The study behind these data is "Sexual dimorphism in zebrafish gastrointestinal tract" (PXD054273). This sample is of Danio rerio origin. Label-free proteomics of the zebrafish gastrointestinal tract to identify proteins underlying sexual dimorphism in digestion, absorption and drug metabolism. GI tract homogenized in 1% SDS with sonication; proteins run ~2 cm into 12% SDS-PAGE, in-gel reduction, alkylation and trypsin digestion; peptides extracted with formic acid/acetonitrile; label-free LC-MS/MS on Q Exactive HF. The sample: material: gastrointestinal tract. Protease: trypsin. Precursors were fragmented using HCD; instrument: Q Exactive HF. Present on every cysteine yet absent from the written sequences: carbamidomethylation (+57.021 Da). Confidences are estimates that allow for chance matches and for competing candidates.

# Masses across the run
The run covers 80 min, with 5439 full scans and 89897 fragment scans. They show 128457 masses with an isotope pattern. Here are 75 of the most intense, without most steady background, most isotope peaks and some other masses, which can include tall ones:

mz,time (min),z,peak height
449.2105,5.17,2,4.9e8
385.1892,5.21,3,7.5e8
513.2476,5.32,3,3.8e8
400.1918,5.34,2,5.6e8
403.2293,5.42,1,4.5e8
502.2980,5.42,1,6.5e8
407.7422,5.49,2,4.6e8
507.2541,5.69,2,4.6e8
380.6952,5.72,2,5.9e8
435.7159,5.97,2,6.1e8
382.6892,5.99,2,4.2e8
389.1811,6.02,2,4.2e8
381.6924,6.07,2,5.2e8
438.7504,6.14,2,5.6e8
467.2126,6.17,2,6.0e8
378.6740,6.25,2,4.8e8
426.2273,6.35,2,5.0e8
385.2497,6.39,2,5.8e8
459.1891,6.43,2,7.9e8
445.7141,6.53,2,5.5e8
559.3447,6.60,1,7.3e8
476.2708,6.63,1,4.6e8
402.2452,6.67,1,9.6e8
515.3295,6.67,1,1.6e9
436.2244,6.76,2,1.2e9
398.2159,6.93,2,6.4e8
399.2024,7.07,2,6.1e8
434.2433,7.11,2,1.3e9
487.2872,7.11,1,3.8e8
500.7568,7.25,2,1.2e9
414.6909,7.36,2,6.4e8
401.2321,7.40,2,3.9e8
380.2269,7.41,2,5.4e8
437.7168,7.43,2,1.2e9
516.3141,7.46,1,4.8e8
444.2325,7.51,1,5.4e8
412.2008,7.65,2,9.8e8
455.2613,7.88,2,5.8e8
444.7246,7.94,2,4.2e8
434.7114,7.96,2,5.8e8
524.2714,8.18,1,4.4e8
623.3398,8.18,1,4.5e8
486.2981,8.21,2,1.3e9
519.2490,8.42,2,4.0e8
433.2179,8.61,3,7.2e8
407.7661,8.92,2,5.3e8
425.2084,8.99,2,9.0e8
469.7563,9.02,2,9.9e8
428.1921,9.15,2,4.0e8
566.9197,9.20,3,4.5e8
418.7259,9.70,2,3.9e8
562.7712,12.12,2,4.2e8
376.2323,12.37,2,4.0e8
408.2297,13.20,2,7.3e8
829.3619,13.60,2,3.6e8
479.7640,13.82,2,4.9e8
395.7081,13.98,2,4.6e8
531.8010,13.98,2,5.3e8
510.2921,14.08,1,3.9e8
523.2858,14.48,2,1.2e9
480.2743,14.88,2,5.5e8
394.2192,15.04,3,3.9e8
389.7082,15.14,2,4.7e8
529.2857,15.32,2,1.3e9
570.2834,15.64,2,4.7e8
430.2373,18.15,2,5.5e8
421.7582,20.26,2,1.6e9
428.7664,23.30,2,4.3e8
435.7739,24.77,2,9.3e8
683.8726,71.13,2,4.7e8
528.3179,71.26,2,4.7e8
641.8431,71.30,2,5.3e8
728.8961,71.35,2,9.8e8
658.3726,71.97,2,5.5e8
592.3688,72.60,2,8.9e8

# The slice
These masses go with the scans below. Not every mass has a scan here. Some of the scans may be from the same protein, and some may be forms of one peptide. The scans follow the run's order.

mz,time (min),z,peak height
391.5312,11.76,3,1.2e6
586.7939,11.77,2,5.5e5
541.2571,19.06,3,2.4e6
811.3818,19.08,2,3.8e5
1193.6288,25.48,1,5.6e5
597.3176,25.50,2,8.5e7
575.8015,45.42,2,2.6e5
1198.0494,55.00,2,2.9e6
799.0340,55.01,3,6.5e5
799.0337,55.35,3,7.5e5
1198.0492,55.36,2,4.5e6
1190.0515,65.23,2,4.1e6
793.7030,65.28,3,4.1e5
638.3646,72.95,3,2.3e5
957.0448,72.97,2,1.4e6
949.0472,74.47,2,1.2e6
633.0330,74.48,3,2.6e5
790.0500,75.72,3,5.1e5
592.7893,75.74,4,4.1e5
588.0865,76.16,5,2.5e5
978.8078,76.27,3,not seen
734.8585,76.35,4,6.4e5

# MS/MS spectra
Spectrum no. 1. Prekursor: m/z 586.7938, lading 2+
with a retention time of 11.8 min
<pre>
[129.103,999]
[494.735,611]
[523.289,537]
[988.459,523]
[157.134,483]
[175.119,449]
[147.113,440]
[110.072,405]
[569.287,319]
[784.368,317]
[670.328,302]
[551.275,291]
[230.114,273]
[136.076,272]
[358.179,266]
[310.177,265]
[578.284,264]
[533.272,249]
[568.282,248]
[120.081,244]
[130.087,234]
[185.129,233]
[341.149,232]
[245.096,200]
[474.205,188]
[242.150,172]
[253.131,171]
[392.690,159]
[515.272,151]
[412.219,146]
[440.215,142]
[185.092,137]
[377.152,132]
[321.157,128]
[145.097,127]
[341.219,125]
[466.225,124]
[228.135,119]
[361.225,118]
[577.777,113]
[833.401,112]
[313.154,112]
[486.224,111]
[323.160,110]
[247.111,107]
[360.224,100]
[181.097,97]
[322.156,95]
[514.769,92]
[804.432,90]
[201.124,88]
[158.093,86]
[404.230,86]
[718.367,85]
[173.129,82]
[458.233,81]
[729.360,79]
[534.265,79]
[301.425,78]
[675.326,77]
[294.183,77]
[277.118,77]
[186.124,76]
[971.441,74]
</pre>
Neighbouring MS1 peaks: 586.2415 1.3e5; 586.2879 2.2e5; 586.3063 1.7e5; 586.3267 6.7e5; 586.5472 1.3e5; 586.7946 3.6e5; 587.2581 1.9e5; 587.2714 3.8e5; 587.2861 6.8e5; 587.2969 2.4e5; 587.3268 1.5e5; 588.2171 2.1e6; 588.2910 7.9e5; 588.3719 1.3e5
Putative peptide: ALGFNHEQTR
Confidence in the match: confident, 99%
Other candidates: none
Matched peaks:
* 175.119 = y1
* 404.230 = y3
* 533.272 = y4
* 670.328 = y5
* 784.368 = y6
* 392.690 = y6^2
* 466.225 = y7^2
* 988.459 = y8
* 494.735 = y8^2
* 551.275 = y9^2
* 185.129 = b2
* 242.150 = b3
* 158.093 = y1-NH3
* 971.441 = y8-NH3
* 486.224 = y8-NH3^2
* 440.215 = b8-H2O^2
* 157.134 = a2
* 578.284 = precursor-NH3^2
* 230.114 = int(QT)
* 110.072 = imm H
* 120.081 = imm F

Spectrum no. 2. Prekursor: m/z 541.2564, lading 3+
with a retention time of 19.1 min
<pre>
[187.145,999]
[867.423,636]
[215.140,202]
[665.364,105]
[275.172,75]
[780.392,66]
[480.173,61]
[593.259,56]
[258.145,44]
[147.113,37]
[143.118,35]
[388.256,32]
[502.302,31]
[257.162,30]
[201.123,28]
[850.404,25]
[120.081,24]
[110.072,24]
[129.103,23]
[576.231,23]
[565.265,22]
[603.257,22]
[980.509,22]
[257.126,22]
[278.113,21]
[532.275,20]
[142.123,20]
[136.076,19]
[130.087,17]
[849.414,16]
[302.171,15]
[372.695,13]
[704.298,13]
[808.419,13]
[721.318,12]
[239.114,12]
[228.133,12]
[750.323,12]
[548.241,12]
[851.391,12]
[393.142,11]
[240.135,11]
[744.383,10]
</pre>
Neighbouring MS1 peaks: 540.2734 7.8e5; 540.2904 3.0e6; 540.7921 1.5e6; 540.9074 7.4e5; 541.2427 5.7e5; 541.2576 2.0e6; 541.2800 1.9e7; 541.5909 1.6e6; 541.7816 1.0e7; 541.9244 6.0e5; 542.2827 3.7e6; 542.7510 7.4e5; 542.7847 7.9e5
Putative peptide: IHHELNQFCSVHT
Confidence in the match: fairly confident, 85%
Other candidates: none
Matched peaks:
* 257.126 = y2
* 603.257 = y5
* 750.323 = y6
* 744.383 = b6
* 372.695 = b6^2
* 239.114 = y2-H2O
* 110.072 = imm H
* 120.081 = imm F

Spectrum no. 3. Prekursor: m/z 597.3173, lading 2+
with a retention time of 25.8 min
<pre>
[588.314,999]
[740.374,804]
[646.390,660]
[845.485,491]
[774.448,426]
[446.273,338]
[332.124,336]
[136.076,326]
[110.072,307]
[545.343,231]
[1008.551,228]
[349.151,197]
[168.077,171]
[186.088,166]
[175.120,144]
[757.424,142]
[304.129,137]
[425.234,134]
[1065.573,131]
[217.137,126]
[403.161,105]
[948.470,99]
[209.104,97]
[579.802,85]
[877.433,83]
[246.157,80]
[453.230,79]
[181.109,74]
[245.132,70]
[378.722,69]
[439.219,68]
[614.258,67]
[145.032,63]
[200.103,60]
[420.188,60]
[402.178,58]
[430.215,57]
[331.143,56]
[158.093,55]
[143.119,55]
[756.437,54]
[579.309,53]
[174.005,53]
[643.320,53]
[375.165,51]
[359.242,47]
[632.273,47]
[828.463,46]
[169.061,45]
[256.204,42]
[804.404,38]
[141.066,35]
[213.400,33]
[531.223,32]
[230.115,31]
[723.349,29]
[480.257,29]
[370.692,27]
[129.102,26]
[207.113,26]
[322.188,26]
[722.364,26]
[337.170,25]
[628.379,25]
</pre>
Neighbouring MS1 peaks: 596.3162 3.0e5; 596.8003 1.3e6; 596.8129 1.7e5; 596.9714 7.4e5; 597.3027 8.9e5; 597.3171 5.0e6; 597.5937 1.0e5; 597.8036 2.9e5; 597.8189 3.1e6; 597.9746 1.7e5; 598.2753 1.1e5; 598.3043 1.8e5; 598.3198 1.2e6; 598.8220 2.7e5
Putative peptide: QGYAQTVSLAR
Confidence in the match: confident, 99%
Other candidates: none
Matched peaks:
* 175.120 = y1
* 246.157 = y2
* 359.242 = y3
* 446.273 = y4
* 545.343 = y5
* 646.390 = y6
* 774.448 = y7
* 845.485 = y8
* 1008.551 = y9
* 1065.573 = y10
* 186.088 = b2
* 349.151 = b3
* 420.188 = b4
* 948.470 = b9
* 628.379 = y6-H2O
* 756.437 = y7-H2O
* 757.424 = y7-NH3
* 378.722 = y7-H2O^2
* 828.463 = y8-NH3
* 168.077 = b2-H2O
* 169.061 = b2-NH3
* 331.143 = b3-H2O
* 332.124 = b3-NH3
* 402.178 = b4-H2O
* 403.161 = b4-NH3
* 531.223 = b5-NH3
* 632.273 = b6-NH3
* 158.093 = a2
* 588.314 = precursor-H2O^2
* 200.103 = int(AQ)
* 230.115 = int(QT)
* 136.076 = imm Y

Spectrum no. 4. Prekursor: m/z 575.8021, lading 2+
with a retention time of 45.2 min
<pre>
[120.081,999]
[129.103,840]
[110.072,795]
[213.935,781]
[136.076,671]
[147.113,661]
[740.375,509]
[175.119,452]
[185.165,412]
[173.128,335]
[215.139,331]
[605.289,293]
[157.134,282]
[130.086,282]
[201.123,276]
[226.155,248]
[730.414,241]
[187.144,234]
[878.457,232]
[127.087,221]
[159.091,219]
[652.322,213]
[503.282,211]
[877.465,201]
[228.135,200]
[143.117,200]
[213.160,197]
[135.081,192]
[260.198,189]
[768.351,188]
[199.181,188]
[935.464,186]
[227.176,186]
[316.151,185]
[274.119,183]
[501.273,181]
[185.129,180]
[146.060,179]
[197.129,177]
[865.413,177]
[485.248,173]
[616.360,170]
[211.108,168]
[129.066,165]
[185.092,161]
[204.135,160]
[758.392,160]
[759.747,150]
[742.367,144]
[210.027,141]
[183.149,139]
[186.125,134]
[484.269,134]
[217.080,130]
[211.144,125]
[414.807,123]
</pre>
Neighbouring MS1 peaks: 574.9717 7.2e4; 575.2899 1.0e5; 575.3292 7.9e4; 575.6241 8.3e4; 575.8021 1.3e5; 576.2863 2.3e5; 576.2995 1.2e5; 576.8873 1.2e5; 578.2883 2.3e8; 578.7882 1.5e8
Putative peptide: no reliable match

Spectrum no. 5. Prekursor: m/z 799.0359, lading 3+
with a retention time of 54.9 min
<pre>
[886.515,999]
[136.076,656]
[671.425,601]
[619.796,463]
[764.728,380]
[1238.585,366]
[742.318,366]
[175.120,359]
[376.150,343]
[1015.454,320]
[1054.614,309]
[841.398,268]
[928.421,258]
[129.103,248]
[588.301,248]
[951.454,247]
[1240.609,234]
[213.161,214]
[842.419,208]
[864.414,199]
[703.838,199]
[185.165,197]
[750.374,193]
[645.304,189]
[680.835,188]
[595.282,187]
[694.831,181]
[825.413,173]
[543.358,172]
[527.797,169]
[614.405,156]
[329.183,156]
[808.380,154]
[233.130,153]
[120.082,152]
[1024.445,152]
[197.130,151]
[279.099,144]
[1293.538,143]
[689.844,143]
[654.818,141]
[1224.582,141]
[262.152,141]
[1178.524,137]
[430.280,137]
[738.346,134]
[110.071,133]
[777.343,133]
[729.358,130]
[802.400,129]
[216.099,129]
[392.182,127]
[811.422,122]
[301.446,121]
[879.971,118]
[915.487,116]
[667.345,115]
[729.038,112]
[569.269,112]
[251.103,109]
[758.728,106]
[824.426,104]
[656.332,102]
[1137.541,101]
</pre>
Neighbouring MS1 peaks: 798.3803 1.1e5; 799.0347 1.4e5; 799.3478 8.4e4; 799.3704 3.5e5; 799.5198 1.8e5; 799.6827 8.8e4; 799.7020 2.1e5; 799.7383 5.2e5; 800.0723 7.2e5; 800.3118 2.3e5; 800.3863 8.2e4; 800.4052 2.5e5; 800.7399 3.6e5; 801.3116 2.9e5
Putative peptide: INTLNQGTPYDYSSVM[Oxidation]QYER
Confidence in the match: confident, 99%
Other candidates: none
Matched peaks:
* 175.120 = y1
* 595.282 = y4
* 742.318 = y5
* 841.398 = y6
* 928.421 = y7
* 1015.454 = y8
* 1178.524 = y9
* 1293.538 = y10
* 777.343 = y12^2
* 329.183 = b3
* 951.454 = y8-CH4SO
* 667.345 = b6-NH3
* 824.426 = b8-H2O
* 825.413 = b8-NH3
* 376.150 = int(PYD)
* 136.076 = imm Y

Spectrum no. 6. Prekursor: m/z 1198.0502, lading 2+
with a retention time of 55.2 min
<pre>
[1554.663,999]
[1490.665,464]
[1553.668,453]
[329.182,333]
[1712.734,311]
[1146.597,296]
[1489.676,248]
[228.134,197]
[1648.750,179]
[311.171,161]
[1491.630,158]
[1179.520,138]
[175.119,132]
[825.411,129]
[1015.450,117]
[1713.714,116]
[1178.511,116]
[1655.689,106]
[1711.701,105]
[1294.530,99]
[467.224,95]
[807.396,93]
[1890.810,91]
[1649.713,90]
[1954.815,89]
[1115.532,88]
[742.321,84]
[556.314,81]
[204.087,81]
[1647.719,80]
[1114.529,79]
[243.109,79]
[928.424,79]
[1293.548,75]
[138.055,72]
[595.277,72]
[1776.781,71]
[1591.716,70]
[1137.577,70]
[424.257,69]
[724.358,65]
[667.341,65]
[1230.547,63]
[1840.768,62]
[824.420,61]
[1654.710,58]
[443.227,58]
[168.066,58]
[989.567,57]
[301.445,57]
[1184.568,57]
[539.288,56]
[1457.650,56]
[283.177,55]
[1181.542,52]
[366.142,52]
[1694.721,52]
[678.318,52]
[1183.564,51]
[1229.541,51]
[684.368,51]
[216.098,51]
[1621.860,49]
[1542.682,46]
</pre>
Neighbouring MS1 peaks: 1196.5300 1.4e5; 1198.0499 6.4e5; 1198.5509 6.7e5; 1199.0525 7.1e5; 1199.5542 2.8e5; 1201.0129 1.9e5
The same neutral mass as scan 5, in a different charge state and at about the same time. Recurring here: that scan's b3, y1, y4, y5, y7, y8, y9 and y10.
Putative peptide: INTLNQGTPYDYSSVM[Oxidation]QYER
Confidence in the match: confident, 99%
Other candidates: none
Matched peaks:
* 175.119 = y1
* 467.224 = y3
* 595.277 = y4
* 742.321 = y5
* 928.424 = y7
* 1015.450 = y8
* 1178.511 = y9
* 1293.548 = y10
* 1553.668 = y12
* 1654.710 = y13
* 1711.701 = y14
* 228.134 = b2
* 329.182 = b3
* 556.314 = b5
* 684.368 = b6
* 678.318 = y5-CH4SO
* 1229.541 = y10-CH4SO
* 1647.719 = y14-CH4SO
* 1694.721 = y14-NH3
* 311.171 = b3-H2O
* 424.257 = b4-H2O
* 539.288 = b5-NH3
* 667.341 = b6-NH3
* 724.358 = b7-NH3
* 824.420 = b8-H2O
* 825.411 = b8-NH3
* 443.227 = int(NTLN)
* 1179.520 = y9 13C
* 1230.547 = y10-CH4SO 13C

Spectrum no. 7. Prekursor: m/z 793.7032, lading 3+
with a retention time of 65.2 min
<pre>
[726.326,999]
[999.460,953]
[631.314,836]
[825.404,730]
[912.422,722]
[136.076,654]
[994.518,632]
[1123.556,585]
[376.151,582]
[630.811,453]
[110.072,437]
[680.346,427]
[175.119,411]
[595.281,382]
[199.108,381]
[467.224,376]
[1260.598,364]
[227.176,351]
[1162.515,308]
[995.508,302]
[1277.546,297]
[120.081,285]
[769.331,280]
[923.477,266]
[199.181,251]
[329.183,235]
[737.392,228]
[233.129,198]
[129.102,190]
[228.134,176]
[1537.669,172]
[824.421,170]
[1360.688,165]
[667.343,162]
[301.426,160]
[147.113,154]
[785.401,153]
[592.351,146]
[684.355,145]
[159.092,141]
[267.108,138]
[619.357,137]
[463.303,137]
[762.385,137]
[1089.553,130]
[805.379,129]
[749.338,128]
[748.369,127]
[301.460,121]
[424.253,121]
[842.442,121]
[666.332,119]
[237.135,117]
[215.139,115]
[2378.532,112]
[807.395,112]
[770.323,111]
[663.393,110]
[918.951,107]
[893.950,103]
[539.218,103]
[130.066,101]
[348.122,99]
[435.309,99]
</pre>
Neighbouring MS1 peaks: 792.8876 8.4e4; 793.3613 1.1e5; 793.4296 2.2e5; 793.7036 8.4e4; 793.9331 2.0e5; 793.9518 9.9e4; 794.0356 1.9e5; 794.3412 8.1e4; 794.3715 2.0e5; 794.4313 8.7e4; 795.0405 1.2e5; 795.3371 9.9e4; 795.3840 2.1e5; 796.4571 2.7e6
Against scan 6, this peptide measures about 16.00 Da lighter. Recurring here: that scan's b2, b3, b6, y1, y3 and y4. Shifted by that mass: that scan's y5 to 726.326, y7 to 912.422, y8 to 999.460, y9 to 1162.515, y10 to 1277.546.
Putative peptide: INTLNQGTPYDYSSVMQYER
Confidence in the match: confident, 99%
Other candidates: none
Matched peaks:
* 175.119 = y1
* 467.224 = y3
* 595.281 = y4
* 726.326 = y5
* 825.404 = y6
* 912.422 = y7
* 999.460 = y8
* 1162.515 = y9
* 1277.546 = y10
* 1537.669 = y12
* 769.331 = y12^2
* 228.134 = b2
* 329.183 = b3
* 684.355 = b6
* 842.442 = b8
* 807.395 = y6-H2O
* 424.253 = b4-H2O
* 667.343 = b6-NH3
* 824.421 = b8-H2O
* 199.108 = int(TP)
* 215.139 = int(TL)
* 376.151 = int(PYD)
* 136.076 = imm Y
Another precursor seems to contribute: IIVHEAWNSFTIR [z=2] - b2 227.176, b4 463.303, y6 737.392, y7 923.477, y9 1123.556

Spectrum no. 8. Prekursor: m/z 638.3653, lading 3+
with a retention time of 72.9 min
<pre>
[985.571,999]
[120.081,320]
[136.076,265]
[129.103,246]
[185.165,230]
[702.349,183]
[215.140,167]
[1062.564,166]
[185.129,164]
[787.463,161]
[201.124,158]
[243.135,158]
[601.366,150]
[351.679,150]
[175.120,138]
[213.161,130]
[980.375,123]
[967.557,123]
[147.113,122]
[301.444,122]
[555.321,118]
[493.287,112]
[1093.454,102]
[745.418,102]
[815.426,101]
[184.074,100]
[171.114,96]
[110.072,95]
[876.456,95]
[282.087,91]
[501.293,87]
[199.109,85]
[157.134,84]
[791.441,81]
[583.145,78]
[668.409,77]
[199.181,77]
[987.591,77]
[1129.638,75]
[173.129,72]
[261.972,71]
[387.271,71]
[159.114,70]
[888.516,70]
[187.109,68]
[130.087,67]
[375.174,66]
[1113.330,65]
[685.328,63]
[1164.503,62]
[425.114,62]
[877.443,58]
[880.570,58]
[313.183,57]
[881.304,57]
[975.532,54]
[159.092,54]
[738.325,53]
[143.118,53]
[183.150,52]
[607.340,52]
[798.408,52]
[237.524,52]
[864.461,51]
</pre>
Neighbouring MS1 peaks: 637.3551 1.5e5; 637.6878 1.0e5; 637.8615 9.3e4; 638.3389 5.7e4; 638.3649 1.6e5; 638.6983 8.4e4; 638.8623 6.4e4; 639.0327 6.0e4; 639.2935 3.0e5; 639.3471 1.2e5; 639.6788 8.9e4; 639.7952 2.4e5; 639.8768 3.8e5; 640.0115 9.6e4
Putative peptide: IEVVNM[Oxidation]LIPTSVVDIVR
Confidence in the match: confident, 99%
Other candidates: none
Matched peaks:
* 175.120 = y1
* 387.271 = y3
* 601.366 = y5
* 787.463 = y7
* 888.516 = y8
* 985.571 = y9
* 493.287 = y9^2
* 243.135 = b2
* 555.321 = b5
* 702.349 = b6
* 815.426 = b7
* 967.557 = y9-H2O
* 685.328 = b6-NH3
* 798.408 = b7-NH3
* 215.140 = a2

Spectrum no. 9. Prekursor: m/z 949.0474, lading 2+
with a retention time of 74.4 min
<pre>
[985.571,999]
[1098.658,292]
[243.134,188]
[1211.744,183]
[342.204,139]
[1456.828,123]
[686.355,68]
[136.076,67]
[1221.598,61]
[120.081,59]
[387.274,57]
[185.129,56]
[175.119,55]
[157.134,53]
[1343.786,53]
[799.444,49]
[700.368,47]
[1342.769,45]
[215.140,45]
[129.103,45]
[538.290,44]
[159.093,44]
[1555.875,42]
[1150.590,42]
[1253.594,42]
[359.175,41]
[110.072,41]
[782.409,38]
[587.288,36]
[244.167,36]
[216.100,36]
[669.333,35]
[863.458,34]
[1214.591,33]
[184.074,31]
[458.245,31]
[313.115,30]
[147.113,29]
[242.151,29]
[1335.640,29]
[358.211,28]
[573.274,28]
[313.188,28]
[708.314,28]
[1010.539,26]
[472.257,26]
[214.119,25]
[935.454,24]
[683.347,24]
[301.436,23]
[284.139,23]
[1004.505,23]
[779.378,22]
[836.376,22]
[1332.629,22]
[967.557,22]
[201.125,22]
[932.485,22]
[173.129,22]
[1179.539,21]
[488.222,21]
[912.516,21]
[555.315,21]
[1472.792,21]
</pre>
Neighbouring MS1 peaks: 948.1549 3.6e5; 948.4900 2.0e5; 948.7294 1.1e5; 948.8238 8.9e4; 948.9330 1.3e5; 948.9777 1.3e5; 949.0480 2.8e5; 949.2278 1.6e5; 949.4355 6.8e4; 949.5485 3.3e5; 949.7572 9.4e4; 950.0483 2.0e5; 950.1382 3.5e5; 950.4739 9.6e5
Compared with scan 8, the neutral mass is about 15.99 Da lighter. Recurring here: that scan's b2, b5, y1, y3 and y9. Shifted by that mass: that scan's b6 to 686.355, b7 to 799.444.
Putative peptide: IEVVNMLIPTSVVDIVR
Confidence in the match: confident, 99%
Other candidates: none
Matched peaks:
* 175.119 = y1
* 387.274 = y3
* 985.571 = y9
* 1098.658 = y10
* 1211.744 = y11
* 1342.769 = y12
* 1456.828 = y13
* 1555.875 = y14
* 243.134 = b2
* 342.204 = b3
* 555.315 = b5
* 686.355 = b6
* 799.444 = b7
* 912.516 = b8
* 967.557 = y9-H2O
* 538.290 = b5-NH3
* 669.333 = b6-NH3
* 782.409 = b7-NH3
* 215.140 = a2
* 214.119 = int(VN)
* 313.188 = int(VVN)
* 359.175 = int(NML)
* 458.245 = int(VNML)
* 472.257 = int(NMLI)

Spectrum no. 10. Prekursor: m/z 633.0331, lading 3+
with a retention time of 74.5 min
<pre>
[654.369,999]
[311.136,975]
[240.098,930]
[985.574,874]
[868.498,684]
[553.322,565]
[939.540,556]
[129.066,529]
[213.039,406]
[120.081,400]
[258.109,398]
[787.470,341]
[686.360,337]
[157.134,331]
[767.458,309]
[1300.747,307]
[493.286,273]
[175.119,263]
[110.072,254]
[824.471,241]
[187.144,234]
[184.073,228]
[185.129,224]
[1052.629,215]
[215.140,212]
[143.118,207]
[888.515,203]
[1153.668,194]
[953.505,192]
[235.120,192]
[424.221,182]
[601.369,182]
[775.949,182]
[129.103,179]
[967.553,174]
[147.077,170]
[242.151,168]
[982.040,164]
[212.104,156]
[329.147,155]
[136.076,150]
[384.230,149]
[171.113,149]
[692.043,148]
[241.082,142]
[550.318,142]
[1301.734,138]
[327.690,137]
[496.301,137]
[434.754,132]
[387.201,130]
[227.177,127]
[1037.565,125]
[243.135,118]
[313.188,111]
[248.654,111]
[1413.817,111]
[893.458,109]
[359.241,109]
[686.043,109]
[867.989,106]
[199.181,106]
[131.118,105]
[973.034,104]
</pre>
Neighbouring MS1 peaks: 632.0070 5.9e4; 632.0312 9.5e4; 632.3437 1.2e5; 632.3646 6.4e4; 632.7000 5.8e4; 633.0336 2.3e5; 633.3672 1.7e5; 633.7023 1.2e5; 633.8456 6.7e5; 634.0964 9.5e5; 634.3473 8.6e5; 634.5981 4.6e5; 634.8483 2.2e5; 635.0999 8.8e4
Same neutral mass as scan 9, in a different charge state and at about the same time. Shared peaks include scan 9's b2, b6, y1 and y9.
Putative peptide: IEVVNMLIPTSVVDIVR
Confidence in the match: fairly confident, 90%
Other candidates: none
Matched peaks:
* 175.119 = y1
* 601.369 = y5
* 787.470 = y7
* 888.515 = y8
* 985.574 = y9
* 493.286 = y9^2
* 243.135 = b2
* 686.360 = b6
* 967.553 = y9-H2O
* 215.140 = a2
Another precursor seems to contribute: EQALQEVSPHLFTIATLTGHAIR [z=4] - b2 258.109, b3 329.147, y3 359.241, y4 496.301, y5 553.322, y6 654.369, y7 767.458, y8 868.498, y9 939.540, y10 1052.629, y11 1153.668, y12 1300.747, y13 1413.817

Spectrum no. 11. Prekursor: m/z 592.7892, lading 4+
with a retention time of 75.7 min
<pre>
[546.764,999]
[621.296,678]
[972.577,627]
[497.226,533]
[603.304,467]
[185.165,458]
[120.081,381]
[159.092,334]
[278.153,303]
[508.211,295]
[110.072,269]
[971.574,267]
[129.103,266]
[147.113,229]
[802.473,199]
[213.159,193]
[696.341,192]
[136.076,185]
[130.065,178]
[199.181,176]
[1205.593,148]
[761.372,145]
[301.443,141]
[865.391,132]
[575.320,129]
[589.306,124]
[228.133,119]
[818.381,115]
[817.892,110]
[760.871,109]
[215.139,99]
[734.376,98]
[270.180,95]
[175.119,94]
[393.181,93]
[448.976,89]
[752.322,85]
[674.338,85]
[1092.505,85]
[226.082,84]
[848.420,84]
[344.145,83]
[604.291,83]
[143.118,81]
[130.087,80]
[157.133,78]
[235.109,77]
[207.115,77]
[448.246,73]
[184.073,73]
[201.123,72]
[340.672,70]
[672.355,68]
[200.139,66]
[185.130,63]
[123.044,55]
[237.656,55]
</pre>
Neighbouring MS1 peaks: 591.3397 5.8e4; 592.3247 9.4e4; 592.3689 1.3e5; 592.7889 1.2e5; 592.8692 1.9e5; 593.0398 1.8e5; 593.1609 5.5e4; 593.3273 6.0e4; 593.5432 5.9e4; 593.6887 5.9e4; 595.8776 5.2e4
Putative peptide: NDRDNHIQVIWENILDDMK
Confidence in the match: confident, 99%
Other candidates: none
Matched peaks:
* 147.113 = y1
* 278.153 = y2
* 393.181 = y3
* 508.211 = y4
* 621.296 = y5
* 734.376 = y6
* 848.420 = y7
* 865.391 = b7
* 497.226 = b8^2
* 1092.505 = b9
* 546.764 = b9^2
* 1205.593 = b10
* 603.304 = b10^2
* 696.341 = b11^2
* 760.871 = b12^2
* 817.892 = b13^2
* 129.103 = y1-H2O
* 130.087 = y1-NH3
* 185.165 = int(VI-CO)
* 200.139 = int(QV-CO)
* 213.159 = int(VI)
* 228.133 = int(QV)
* 344.145 = int(LDD)
* 110.072 = imm H
* 159.092 = imm W
* 761.372 = b12^2 13C

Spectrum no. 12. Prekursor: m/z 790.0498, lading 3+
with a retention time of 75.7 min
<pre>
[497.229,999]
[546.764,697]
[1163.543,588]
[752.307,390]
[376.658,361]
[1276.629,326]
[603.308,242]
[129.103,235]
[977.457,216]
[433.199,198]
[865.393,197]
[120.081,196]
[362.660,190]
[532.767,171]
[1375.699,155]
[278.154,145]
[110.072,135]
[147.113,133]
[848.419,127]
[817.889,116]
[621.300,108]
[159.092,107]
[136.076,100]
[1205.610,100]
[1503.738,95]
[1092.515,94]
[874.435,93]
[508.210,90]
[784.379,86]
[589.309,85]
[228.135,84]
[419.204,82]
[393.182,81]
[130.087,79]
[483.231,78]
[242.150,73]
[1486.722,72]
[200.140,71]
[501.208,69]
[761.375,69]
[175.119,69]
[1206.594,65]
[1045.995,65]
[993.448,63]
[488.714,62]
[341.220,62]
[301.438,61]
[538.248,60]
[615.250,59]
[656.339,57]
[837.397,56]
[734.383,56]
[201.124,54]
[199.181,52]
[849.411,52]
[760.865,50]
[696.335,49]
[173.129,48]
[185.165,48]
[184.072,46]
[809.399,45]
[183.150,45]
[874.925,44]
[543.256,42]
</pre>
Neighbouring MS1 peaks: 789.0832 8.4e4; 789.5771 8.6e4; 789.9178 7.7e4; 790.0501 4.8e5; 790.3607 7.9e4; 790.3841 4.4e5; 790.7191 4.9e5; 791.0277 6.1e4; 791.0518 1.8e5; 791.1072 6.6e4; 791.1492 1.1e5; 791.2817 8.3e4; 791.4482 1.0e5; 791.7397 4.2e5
The same neutral mass as scan 11, in a different charge state and at about the same time. Shared peaks include scan 11's b13^2, y1, y2, y3, y4, y5, y6 and y7.
Putative peptide: NDRDNHIQVIWENILDDMK
Confidence in the match: confident, 99%
Other candidates: none
Matched peaks:
* 147.113 = y1
* 278.154 = y2
* 393.182 = y3
* 508.210 = y4
* 621.300 = y5
* 734.383 = y6
* 848.419 = y7
* 977.457 = y8
* 1163.543 = y9
* 1276.629 = y10
* 1375.699 = y11
* 1503.738 = y12
* 501.208 = b4
* 615.250 = b5
* 752.307 = b6
* 376.658 = b6^2
* 865.393 = b7
* 433.199 = b7^2
* 993.448 = b8
* 497.229 = b8^2
* 1092.515 = b9
* 546.764 = b9^2
* 1205.610 = b10
* 603.308 = b10^2
* 696.335 = b11^2
* 760.865 = b12^2
* 817.889 = b13^2
* 874.435 = b14^2
* 1045.995 = b17^2
* 129.103 = y1-H2O
* 130.087 = y1-NH3
* 1486.722 = y12-NH3
* 488.714 = b8-NH3^2
* 538.248 = b9-NH3^2
* 837.397 = a7
* 784.379 = precursor-NH3^3
* 200.140 = int(QV-CO)
* 228.135 = int(QV)
* 242.150 = int(IQ)
* 341.220 = int(IQV)
* 543.256 = int(IWEN)
* 110.072 = imm H
* 159.092 = imm W

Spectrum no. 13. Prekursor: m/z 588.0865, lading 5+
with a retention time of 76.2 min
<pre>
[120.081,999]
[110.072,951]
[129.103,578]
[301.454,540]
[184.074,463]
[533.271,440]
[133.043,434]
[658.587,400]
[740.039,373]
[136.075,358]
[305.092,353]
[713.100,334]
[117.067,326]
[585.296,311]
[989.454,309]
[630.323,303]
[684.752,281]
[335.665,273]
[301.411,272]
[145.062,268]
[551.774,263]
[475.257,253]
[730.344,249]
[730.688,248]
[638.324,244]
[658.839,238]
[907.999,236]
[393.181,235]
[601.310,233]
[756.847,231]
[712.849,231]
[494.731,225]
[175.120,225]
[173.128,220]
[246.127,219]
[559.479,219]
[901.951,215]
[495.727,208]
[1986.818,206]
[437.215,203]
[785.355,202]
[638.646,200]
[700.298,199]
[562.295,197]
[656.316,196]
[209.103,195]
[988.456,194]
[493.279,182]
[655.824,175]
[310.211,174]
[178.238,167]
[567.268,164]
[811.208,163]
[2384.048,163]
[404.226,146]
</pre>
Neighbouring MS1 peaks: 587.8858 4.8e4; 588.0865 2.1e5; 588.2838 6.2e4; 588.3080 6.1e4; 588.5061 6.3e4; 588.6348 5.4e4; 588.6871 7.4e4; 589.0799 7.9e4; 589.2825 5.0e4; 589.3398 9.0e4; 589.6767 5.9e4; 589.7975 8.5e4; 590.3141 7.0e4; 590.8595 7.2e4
Putative peptide: SGCLYHSTVQHELLHALGFN[Deamidated]HEQTR at M+1
Confidence in the match: fairly confident, 90%
Other candidates: none
Matched peaks:
* 175.120 = y1
* 404.226 = y3
* 533.271 = y4
* 335.665 = y5^2
* 785.355 = y6
* 393.181 = y6^2
* 989.454 = y8
* 551.774 = y9^2
* 655.824 = y11^2
* 901.951 = y15^2
* 740.039 = y19^3
* 145.062 = b2
* 305.092 = b3
* 700.298 = b12^2
* 756.847 = b13^2
* 117.067 = a2
* 209.103 = int(HA)
* 493.279 = int(HELL)
* 110.072 = imm H
* 120.081 = imm F
* 133.043 = imm C(cam)
* 136.075 = imm Y

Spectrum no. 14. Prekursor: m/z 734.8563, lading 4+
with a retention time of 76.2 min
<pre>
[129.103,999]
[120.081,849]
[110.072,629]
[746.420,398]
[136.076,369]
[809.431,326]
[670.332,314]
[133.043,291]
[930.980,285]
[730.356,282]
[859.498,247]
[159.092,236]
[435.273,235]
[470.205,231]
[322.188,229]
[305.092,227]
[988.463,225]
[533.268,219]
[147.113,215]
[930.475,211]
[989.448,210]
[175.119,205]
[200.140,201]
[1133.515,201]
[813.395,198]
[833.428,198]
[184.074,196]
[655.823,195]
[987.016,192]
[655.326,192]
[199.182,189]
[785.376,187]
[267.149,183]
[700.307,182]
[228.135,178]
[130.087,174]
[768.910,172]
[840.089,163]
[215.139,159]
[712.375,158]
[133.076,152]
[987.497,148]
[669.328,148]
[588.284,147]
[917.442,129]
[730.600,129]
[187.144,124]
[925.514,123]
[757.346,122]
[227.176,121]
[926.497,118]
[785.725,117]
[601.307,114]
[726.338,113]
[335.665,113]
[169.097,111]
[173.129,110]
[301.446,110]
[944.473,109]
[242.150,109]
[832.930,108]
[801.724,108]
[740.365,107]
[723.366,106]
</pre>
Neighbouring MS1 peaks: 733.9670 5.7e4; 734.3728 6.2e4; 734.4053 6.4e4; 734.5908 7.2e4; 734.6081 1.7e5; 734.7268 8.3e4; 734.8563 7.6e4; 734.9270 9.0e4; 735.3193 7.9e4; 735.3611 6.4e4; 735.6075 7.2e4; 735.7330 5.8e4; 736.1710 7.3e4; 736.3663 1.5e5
Putative peptide: SGCLYHSTVQHELLHALGFNHEQTR at M+2
Confidence in the match: leaning, 75%
Other candidates: SGCLYHSTVQHELLHALGFN[Deamidated]HEQTR at M+1 - doubtful, 10%
Matched peaks (best match):
* 175.119 = y1
* 533.268 = y4
* 670.332 = y5
* 335.665 = y5^2
* 988.463 = y8
* 655.326 = y11^2
* 832.930 = y14^2
* 601.307 = y15^3
* 305.092 = b3
* 1133.515 = b10
* 700.307 = b12^2
* 813.395 = b14^2
* 588.284 = b15^3
* 917.442 = b16^2
* 242.150 = int(ALG)
* 322.188 = int(LHA)
* 435.273 = int(LLHA)
* 110.072 = imm H
* 120.081 = imm F
* 133.043 = imm C(cam)
* 136.076 = imm Y
* 655.823 = y11^2 13C
* 833.428 = y14^2 13C

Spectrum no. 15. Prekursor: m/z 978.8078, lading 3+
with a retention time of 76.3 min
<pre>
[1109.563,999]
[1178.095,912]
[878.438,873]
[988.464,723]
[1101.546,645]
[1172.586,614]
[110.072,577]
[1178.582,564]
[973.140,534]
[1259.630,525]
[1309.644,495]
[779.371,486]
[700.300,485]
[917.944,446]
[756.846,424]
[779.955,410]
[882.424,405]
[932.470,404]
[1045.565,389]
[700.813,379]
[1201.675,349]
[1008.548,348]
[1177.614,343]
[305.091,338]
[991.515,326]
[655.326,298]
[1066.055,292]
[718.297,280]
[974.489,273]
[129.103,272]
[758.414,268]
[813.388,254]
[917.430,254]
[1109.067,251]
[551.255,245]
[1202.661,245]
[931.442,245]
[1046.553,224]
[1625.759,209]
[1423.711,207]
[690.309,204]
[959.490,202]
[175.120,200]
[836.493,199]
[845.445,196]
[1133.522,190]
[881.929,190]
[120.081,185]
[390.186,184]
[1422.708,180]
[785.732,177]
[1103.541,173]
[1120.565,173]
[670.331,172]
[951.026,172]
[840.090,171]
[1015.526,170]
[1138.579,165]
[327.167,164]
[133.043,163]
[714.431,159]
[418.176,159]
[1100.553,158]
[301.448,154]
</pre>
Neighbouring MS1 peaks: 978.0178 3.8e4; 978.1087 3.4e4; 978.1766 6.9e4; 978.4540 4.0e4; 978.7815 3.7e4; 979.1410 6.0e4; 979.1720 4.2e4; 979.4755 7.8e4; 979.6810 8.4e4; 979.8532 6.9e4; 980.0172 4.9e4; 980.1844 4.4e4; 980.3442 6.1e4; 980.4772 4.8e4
Against scan 1, this peptide measures about 1761.83 Da heavier. Recurring here: scan 1's y1, y5 and y8.
Putative peptide: SGCLYHSTVQHELLHALGFNHEQTR
Confidence in the match: confident, 99%
Other candidates: none
Matched peaks:
* 175.120 = y1
* 670.331 = y5
* 931.442 = y7
* 988.464 = y8
* 1101.546 = y9
* 1172.586 = y10
* 1309.644 = y11
* 655.326 = y11^2
* 1422.708 = y12
* 1109.067 = y19^2
* 1177.614 = y20^2
* 305.091 = b3
* 418.176 = b4
* 718.297 = b6
* 1133.522 = b10
* 700.300 = b12^2
* 756.846 = b13^2
* 1625.759 = b14
* 813.388 = b14^2
* 881.929 = b15^2
* 917.430 = b16^2
* 1100.553 = y19-NH3^2
* 690.309 = a6
* 973.140 = precursor-NH3^3
* 110.072 = imm H
* 120.081 = imm F
* 133.043 = imm C(cam)
* 1423.711 = y12 13C

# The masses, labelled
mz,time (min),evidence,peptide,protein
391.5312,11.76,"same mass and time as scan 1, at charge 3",ALGFNHEQTR,c6ast3
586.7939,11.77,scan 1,ALGFNHEQTR,c6ast3
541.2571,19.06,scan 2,IHHELNQFCSVHT,erlin1
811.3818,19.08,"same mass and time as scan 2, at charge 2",IHHELNQFCSVHT,erlin1
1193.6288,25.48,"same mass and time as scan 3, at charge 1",QGYAQTVSLAR,c6ast3
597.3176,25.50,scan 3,QGYAQTVSLAR,c6ast3
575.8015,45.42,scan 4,unknown,-
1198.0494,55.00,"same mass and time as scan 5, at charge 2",INTLNQGTPYDYSSVM[Oxidation]QYER,c6ast3
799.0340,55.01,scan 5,INTLNQGTPYDYSSVM[Oxidation]QYER,c6ast3
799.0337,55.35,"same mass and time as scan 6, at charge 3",INTLNQGTPYDYSSVM[Oxidation]QYER,c6ast3
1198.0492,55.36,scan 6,INTLNQGTPYDYSSVM[Oxidation]QYER,c6ast3
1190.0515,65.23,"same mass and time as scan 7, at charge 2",INTLNQGTPYDYSSVMQYER,c6ast3
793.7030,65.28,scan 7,INTLNQGTPYDYSSVMQYER,c6ast3
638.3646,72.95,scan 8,IEVVNM[Oxidation]LIPTSVVDIVR,erlin1
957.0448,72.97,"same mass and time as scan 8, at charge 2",IEVVNM[Oxidation]LIPTSVVDIVR,erlin1
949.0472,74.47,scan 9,IEVVNMLIPTSVVDIVR,erlin1
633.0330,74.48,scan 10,IEVVNMLIPTSVVDIVR,erlin1
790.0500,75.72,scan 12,NDRDNHIQVIWENILDDMK,c6ast3
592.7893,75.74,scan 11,NDRDNHIQVIWENILDDMK,c6ast3
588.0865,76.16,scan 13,SGCLYHSTVQHELLHALGFN[Deamidated]HEQTR at M+1,c6ast3
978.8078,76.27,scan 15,SGCLYHSTVQHELLHALGFNHEQTR,c6ast3
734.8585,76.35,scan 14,SGCLYHSTVQHELLHALGFNHEQTR at M+2 (uncertain),c6ast3

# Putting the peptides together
- Scans 1, 3, 5, 6, 7, 11, 12, 13, 14 and 15: 5 peptides of Metalloendopeptidase (c6ast3, A0AB32TRG5). These scans cover residues 135-189 and 195-214 of its 257 residues.
- Scans 2, 8, 9 and 10: 2 peptides of Erlin-1 (erlin1, Q58EG2). These scans cover residues 89-105 and 120-132 of its 342 residues.